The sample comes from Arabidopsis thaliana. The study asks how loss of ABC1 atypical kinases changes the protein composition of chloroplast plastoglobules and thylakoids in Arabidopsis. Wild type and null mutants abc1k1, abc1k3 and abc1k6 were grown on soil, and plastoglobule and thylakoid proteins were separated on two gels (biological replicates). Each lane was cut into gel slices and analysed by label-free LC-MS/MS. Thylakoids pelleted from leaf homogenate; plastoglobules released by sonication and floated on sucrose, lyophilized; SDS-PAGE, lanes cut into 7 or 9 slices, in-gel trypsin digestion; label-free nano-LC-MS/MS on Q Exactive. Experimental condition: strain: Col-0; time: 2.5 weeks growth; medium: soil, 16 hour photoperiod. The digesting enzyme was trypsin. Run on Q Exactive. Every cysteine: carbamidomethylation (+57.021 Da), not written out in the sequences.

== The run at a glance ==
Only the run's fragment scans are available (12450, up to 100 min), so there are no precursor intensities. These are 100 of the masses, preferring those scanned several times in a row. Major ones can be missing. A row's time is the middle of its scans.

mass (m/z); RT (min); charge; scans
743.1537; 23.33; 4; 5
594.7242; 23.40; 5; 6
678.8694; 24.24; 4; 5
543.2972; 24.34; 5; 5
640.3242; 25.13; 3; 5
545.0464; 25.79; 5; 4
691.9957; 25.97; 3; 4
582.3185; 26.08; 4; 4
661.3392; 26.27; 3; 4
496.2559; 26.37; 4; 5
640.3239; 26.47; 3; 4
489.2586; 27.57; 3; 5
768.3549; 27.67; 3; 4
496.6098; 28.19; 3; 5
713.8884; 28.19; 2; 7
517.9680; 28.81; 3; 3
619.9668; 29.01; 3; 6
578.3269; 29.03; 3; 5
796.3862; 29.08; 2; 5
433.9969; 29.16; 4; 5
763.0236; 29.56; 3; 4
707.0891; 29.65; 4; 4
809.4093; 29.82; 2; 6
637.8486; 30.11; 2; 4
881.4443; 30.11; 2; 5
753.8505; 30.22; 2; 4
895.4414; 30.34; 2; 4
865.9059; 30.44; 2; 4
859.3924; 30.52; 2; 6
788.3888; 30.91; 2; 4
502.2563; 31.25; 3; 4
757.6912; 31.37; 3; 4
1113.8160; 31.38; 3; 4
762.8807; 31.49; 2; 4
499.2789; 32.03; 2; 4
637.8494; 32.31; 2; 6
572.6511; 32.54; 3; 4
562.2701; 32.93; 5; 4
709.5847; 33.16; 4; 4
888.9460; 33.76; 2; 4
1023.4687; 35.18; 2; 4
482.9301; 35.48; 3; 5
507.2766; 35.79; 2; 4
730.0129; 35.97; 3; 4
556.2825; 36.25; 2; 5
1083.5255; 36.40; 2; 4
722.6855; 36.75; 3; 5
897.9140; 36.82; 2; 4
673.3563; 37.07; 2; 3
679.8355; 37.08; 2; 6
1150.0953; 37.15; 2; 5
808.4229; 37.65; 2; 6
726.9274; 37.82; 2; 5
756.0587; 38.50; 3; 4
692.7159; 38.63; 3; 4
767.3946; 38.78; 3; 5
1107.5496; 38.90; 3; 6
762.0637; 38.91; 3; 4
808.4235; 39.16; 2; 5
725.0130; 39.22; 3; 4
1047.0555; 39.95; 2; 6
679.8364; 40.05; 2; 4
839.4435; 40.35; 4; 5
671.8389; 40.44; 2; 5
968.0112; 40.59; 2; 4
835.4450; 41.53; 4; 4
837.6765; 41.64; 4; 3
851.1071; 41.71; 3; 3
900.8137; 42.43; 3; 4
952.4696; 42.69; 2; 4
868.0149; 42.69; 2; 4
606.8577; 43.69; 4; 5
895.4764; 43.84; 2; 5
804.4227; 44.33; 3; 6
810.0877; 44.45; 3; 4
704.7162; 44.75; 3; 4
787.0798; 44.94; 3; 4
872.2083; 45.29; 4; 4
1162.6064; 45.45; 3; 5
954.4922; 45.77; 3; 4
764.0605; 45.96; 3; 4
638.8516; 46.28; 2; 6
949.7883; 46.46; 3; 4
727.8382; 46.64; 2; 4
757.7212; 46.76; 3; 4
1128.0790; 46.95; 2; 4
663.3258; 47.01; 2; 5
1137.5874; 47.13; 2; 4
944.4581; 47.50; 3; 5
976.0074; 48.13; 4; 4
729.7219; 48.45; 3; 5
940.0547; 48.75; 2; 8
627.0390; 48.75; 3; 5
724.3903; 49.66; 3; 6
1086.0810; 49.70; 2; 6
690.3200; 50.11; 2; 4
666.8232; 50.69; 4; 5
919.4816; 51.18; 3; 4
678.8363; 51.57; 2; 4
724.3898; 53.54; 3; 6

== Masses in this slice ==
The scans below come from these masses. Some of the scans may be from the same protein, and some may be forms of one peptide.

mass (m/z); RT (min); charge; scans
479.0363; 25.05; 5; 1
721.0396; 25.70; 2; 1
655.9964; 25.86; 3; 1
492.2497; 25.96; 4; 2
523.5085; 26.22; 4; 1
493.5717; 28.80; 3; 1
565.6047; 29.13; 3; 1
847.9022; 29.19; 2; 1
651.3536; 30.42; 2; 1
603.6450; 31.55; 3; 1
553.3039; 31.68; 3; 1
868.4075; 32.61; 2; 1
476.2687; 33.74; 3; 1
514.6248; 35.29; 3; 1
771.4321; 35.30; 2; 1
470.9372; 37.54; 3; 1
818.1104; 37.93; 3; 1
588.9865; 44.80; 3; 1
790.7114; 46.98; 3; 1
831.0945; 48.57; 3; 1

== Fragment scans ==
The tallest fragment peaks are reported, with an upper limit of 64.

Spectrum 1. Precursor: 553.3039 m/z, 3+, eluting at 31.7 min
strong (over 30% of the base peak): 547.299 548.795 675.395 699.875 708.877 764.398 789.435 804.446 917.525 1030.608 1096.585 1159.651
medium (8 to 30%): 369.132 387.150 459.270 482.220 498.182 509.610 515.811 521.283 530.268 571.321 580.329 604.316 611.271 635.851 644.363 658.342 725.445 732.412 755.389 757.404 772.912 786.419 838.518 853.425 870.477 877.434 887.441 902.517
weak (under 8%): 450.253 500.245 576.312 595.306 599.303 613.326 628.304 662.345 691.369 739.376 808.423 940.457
Assignment: LQEQELIEKPFQR, 0.99
Explained peaks:
y6: 804.446
y4: 547.299
y7: 917.525
y12-NH3++: 764.398
y11++: 708.877
y5: 675.395
y9: 1159.651
y8: 1030.608
y11-H2O++: 699.875
y10-NH3++: 635.851
y8++: 515.811
y12++: 772.912
y9++: 580.329
y10++: 644.363
y7++: 459.270
b5-NH3: 611.271
internal EQE: 387.150
b4-NH3: 482.220
y4-NH3: 530.268
y6-H2O: 786.419
y9-H2O++: 571.321
b5: 628.304
y3: 450.253

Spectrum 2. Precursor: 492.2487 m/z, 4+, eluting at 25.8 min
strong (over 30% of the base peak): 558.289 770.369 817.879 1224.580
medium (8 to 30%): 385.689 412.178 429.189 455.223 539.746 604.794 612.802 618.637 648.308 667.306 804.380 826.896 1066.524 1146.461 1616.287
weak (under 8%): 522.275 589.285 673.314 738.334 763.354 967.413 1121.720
Assignment: LSIQYHPDKNPDPEANK, 0.90
Explained peaks:
y5: 558.289
y11: 1224.580
y7: 770.369
b14++: 817.879
y11++: 612.802
y14++: 826.896
y7++: 385.689
internal PDKNPD: 667.306
internal PDKN: 455.223
internal QYH: 429.189
y15+++: 589.285
y6: 673.314

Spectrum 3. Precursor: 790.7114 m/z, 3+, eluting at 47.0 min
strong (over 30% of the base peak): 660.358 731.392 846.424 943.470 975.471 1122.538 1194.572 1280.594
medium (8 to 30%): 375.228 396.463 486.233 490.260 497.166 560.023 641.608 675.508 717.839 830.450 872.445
Assignment: WAEVLSADAFSAFEDAGLDDIK, 0.90
Explained peaks:
y10: 1122.538
y8: 846.424
y12: 1280.594
y9: 975.471
y7: 731.392
y6: 660.358
b9: 943.470
y3: 375.228
b4: 486.233
y4: 490.260

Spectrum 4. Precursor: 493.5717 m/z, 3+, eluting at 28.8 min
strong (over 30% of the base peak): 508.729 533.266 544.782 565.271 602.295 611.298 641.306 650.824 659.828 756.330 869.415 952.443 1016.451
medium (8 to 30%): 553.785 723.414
Assignment: YSVIM[Oxidation]IDEAHER, 0.45 or YSVIM[Oxidation]LDEAHER, 0.45
The sequence fits with Ile and with Leu.
Explained peaks, taking the likeliest candidate:
y7: 869.415
y6: 756.330
y8: 1016.451
y9++: 565.271
y5: 641.306
y8++: 508.729

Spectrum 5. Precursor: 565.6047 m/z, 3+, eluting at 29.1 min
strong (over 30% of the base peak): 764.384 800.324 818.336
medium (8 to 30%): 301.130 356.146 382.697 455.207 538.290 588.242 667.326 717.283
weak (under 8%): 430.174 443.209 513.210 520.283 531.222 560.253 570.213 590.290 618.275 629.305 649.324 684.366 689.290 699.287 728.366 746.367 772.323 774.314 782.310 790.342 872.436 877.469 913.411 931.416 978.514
Assignment: HYETGETLPEEVYK, 0.99
Explained peaks:
y6: 764.384
b7-H2O: 800.324
b7: 818.336
b6: 717.283
y6++: 382.697
internal PEE: 356.146
b5: 588.242
b2: 301.130
y5: 667.326
y4: 538.290
internal PEEVY: 618.275
b4: 531.222
b3: 430.174
a7: 790.342
a6: 689.290
b4-H2O: 513.210
b8: 931.416
y7: 877.469
y8: 978.514
b8-H2O: 913.411
y4-H2O: 520.283
y5-H2O: 649.324
y6-H2O: 746.367

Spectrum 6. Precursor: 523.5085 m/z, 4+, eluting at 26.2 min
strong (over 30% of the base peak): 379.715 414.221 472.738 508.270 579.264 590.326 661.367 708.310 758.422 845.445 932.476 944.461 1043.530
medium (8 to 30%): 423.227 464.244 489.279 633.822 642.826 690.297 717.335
Assignment: LEEAHHLNVPSGVEDSTEK, 0.90
Explained peaks:
b9: 1043.530
y6: 708.310
b8++: 472.738
y5: 579.264
b8: 944.461
b12-H2O++: 633.822
b12++: 642.826
y6-H2O: 690.297
y4: 464.244
b6: 717.335

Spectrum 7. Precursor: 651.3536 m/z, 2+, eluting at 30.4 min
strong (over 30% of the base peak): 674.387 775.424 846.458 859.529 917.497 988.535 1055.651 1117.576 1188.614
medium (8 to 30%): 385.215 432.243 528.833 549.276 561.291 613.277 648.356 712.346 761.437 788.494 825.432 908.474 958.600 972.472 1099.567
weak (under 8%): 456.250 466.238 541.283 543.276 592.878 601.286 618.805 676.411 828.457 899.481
Assignment: LAEAAATLEEGVK, 0.99
Explained peaks:
y9: 917.497
y8: 846.458
y10: 988.535
y11: 1117.576
y7: 775.424
y12: 1188.614
y4: 432.243
y5: 561.291
y11-H2O: 1099.567
b4: 385.215
b5: 456.250
y5-H2O: 543.276
y9-H2O: 899.481
y8-H2O: 828.457

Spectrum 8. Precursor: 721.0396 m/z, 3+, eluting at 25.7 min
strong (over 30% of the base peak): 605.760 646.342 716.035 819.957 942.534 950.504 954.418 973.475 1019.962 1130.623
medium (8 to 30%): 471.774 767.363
Assignment: SSSSSSPIQAVSTPAKPETATK, 0.60 or something else, 0.40
Explained peaks:
y16++: 819.957
y11: 1130.623
y9: 942.534
y19++: 950.504
y6: 646.342
y9++: 471.774

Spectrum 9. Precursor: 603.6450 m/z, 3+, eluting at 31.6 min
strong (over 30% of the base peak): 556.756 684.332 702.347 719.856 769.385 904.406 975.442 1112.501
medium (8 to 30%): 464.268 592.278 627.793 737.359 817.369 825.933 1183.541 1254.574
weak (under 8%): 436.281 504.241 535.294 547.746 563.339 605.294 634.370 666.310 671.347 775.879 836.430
Assignment: SALVALAAHASDPTEAER, 0.99
Explained peaks:
y6: 702.347
y14++: 719.856
y9: 975.442
y8: 904.406
y15++: 769.385
y10: 1112.501
y10++: 556.756
y13++: 684.332
y16++: 825.933
y12++: 627.793
y12: 1254.574
y11: 1183.541
y11++: 592.278
y7: 817.369
y10-H2O++: 547.746
y5: 605.294
y4: 504.241

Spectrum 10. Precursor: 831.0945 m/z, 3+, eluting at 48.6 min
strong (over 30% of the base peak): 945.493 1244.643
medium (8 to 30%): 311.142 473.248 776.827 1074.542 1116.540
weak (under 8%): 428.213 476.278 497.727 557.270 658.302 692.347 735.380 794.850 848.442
Assignment: EAQVFDPFSILGLEPGVTDSEIK, 0.90
Explained peaks:
y9: 945.493
y12: 1244.643
y10: 1074.542
y9++: 473.248
b10-H2O: 1116.540
y8: 848.442
y6: 692.347
y4: 476.278
b4: 428.213
b5-H2O: 557.270

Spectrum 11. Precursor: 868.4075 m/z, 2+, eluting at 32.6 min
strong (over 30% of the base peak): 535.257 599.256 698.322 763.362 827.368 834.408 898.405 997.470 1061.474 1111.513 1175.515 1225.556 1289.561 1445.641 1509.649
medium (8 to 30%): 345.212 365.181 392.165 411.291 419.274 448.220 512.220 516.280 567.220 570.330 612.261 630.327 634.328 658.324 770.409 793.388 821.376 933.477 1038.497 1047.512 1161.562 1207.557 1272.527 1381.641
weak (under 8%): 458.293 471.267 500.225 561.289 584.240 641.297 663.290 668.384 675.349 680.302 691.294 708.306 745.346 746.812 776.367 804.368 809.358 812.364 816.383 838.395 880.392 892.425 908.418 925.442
Assignment: LLGYNNYAEVSM[Oxidation]AM[Oxidation]K, 0.99
Explained peaks:
y8: 898.405
y8-CH4SO: 834.408
y13-CH4SO: 1445.641
y11-CH4SO: 1225.556
y13: 1509.649
y11: 1289.561
y5: 599.256
y7: 827.368
y9-CH4SO: 997.470
y10: 1175.515
y10-CH4SO: 1111.513
y5-CH4SO: 535.257
y9: 1061.474
y6: 698.322
y6-CH4SO: 634.328
internal LGYN: 448.220
b6-NH3: 658.324
y3: 365.181
y11-NH3: 1272.527
b11-NH3: 1207.557
b7-NH3: 821.376
b9: 1038.497
y4: 512.220
b7: 838.395
y7-H2O: 809.358
y8-H2O: 880.392
y6-H2O: 680.302
b8-NH3: 892.425
b6: 675.349
y13-NH3++: 746.812

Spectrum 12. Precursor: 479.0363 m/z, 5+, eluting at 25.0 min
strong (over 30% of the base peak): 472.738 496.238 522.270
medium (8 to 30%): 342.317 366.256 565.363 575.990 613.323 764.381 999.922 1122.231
Assignment: LEEAHHLNVPSGVEDSTEKDGK, 0.60 or something else, 0.40
Explained peaks:
b8++: 472.738
b9++: 522.270
y7: 764.381

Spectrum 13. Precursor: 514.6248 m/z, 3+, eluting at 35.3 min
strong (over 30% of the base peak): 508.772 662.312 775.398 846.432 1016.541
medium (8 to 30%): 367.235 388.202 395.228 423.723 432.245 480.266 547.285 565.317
Assignment: EAVLIGIALDDEKR, 0.99
Explained peaks:
y7: 846.432
y9: 1016.541
y6: 775.398
y5: 662.312
y9++: 508.772
y10++: 565.317
y7++: 423.723
y4: 547.285
y8++: 480.266
b4-H2O: 395.228
y6++: 388.202

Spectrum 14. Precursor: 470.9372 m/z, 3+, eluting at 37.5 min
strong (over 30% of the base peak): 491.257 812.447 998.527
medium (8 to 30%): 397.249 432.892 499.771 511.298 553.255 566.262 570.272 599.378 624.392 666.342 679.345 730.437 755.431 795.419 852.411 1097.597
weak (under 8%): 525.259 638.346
Assignment: LTVVWGMINHLK, 0.99
Explained peaks:
y7: 812.447
y8: 998.527
y8-NH3++: 491.257
y8++: 499.771
y9: 1097.597
y5: 624.392
y4: 511.298
y3: 397.249
y7-NH3: 795.419
y6: 755.431

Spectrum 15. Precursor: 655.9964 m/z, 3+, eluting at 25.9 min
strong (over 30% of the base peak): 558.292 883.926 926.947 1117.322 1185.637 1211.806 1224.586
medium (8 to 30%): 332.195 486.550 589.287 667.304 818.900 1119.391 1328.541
The same neutral mass as scan 2, at another charge and at about the same time. Recurring here: that scan's y5, y11 and y15+++.
Assignment: LSIQYHPDKNPDPEANK, 0.90
Explained peaks:
y5: 558.292
y16++: 926.947
y11: 1224.586
internal PDKNPD: 667.304
y3: 332.195
y15+++: 589.287

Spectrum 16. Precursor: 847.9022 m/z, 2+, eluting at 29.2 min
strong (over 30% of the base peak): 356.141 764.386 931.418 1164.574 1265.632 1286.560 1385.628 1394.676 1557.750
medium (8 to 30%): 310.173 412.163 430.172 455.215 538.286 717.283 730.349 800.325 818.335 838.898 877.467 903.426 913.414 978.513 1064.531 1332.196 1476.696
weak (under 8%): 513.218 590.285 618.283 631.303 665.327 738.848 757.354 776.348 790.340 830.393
The same neutral mass as scan 5, at another charge and at about the same time. Recurring here: that scan's b3, b6, b7, b8, y4, y6, y7 and y8.
Assignment: HYETGETLPEEVYK, 0.99
Explained peaks:
y12: 1394.676
y6: 764.386
b8: 931.418
y13: 1557.750
b11: 1286.560
y11: 1265.632
y10: 1164.574
b12: 1385.628
y2: 310.173
b3-H2O: 412.163
b8-H2O: 913.414
prec-H2O++: 838.898
a8: 903.426
b7-H2O: 800.325
b7: 818.335
y7: 877.467
b6: 717.283
internal PEEV: 455.215
b3: 430.172
y4: 538.286
y8: 978.513
b4-H2O: 513.218
a7: 790.340
internal PEEVY: 618.283

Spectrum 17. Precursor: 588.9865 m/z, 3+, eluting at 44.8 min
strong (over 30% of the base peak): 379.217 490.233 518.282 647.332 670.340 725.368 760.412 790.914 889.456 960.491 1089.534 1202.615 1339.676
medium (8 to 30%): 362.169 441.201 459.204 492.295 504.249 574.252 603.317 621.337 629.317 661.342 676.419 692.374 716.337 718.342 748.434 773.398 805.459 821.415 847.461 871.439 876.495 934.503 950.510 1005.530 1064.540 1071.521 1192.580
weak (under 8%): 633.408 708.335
Assignment: ALLQHLEAELEELEK, 0.99
Explained peaks:
y11++: 670.340
y10: 1202.615
y13++: 790.914
y9: 1089.534
y8: 960.491
y12-H2O++: 725.368
y5: 647.332
y11: 1339.676
y6: 760.412
y4: 518.282
y7: 889.456
b9: 1005.530
y14++: 847.461
internal LLQH: 492.295
y11-H2O++: 661.342
y9-H2O: 1071.521
b8: 876.495
b6: 676.419
y5-H2O: 629.317
b7: 805.459
y7-H2O: 871.439

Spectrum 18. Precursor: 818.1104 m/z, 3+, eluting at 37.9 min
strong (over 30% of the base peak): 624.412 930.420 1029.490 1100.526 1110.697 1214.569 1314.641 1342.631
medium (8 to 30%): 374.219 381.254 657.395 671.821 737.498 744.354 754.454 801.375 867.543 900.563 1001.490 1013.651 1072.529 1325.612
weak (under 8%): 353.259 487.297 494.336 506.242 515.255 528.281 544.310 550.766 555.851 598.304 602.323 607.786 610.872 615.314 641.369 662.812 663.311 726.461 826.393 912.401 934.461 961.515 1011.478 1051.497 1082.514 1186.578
Assignment: LREESEGEVANQPLYLPGLIPK, 0.99
Explained peaks:
y10: 1110.697
b8: 930.420
b12: 1342.631
b10: 1100.526
b9: 1029.490
b11: 1214.569
y6: 624.412
a12: 1314.641
y8: 900.563
b12++: 671.821
a10: 1072.529
b12-NH3: 1325.612
y7: 737.498
a9: 1001.490
b6: 744.354
internal LPGL: 381.254
y9: 1013.651
b7: 801.375
internal PLYL: 487.297
y10++: 555.851
a11: 1186.578
b11++: 607.786
b9++: 515.255
b9-H2O: 1011.478
b12-NH3++: 663.311
b10-H2O: 1082.514
b10++: 550.766
b5: 615.314
b8-H2O: 912.401
b4: 528.281
b9-H2O++: 506.242
b12-H2O++: 662.812
internal PLYLPG: 641.369

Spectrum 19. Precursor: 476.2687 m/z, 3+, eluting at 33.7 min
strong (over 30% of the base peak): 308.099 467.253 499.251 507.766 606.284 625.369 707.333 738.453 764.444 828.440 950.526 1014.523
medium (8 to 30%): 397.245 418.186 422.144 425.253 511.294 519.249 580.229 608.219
Against scan 14, this peptide measures about 15.99 Da heavier. Recurring here: scan 14's y4. Moved by the same mass, divided by the ion's charge: that scan's y7 to 828.440, y8 to 1014.523, y8++ to 507.766.
Assignment: LTVVWGM[Oxidation]INHLK, 0.90
Explained peaks:
y7: 828.440
y8: 1014.523
y8-CH4SO: 950.526
y7-CH4SO: 764.444
y8++: 507.766
y8-NH3++: 499.251
y4: 511.294

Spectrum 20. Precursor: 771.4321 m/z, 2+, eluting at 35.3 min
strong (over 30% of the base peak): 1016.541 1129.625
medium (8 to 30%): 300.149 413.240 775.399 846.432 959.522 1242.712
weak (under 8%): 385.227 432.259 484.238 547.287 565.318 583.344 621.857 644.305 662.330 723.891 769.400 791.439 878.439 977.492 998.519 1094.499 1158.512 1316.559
The same neutral mass as scan 13, in a different charge state and at about the same time. Shared peaks include scan 13's y4, y6, y7, y9 and y10++.
Assignment: EAVLIGIALDDEKR, 0.99
Explained peaks:
y9: 1016.541
y10: 1129.625
y7: 846.432
y11: 1242.712
b4: 413.240
y6: 775.399
y8: 959.522
b6: 583.344
y4: 547.287
y10++: 565.318
y3: 432.259
y11++: 621.857
y5-H2O: 644.305

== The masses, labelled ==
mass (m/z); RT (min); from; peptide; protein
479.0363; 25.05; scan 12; LEEAHHLNVPSGVEDSTEKDGK (uncertain); MIC60, if the peptide is right
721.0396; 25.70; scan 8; SSSSSSPIQAVSTPAKPETATK (uncertain); SIR, if the peptide is right
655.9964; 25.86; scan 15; LSIQYHPDKNPDPEANK; ERDJ2A (or a close relative)
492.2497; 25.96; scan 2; LSIQYHPDKNPDPEANK; ERDJ2A (or a close relative)
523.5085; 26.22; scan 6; LEEAHHLNVPSGVEDSTEK; MIC60
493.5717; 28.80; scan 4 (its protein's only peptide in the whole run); YSVIM[Oxidation]IDEAHER (I or L uncertain); At3g26560 (or a close relative) (rests on one peptide)
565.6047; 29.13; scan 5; HYETGETLPEEVYK; OOP
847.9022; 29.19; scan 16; HYETGETLPEEVYK; OOP
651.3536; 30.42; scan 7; LAEAAATLEEGVK; MIC60
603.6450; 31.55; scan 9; SALVALAAHASDPTEAER; ATR2
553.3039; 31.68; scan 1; LQEQELIEKPFQR; ABCF5
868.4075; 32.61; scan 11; LLGYNNYAEVSM[Oxidation]AM[Oxidation]K; OOP
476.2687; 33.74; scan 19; LTVVWGM[Oxidation]INHLK; OOP
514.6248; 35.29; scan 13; EAVLIGIALDDEKR; OOP
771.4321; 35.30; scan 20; EAVLIGIALDDEKR; OOP
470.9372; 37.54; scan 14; LTVVWGMINHLK; OOP
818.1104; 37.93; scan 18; LREESEGEVANQPLYLPGLIPK; PES1
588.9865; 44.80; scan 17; ALLQHLEAELEELEK; OOP
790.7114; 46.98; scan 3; WAEVLSADAFSAFEDAGLDDIK; OOP (or a close relative)
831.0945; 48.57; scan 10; EAQVFDPFSILGLEPGVTDSEIK; ERDJ2A

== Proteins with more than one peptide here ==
- Scans 2, 10 and 15: 2 peptides of DnaJ protein ERDJ2A (ERDJ2A, Q0WT48). These scans cover residues 94-116 and 122-138 of its 687 residues. 1 of the peptides could also come from a close relative.
- Scans 3, 5, 11, 13, 14, 16, 17, 19 and 20: 6 peptides of Organellar oligopeptidase A, chloroplastic/mitochondrial (OOP, Q94AM1). These scans cover residues 123-137, 157-168, 230-243, 368-382, 623-636 and 718-739 of its 791 residues. 1 of the peptides could also come from a close relative.
- Scans 6 and 7: 2 peptides of MICOS complex subunit MIC60, mitochondrial (MIC60, Q9ASV5). These scans cover residues 119-137 and 600-612 of its 650 residues. Scan 12 may belong here too.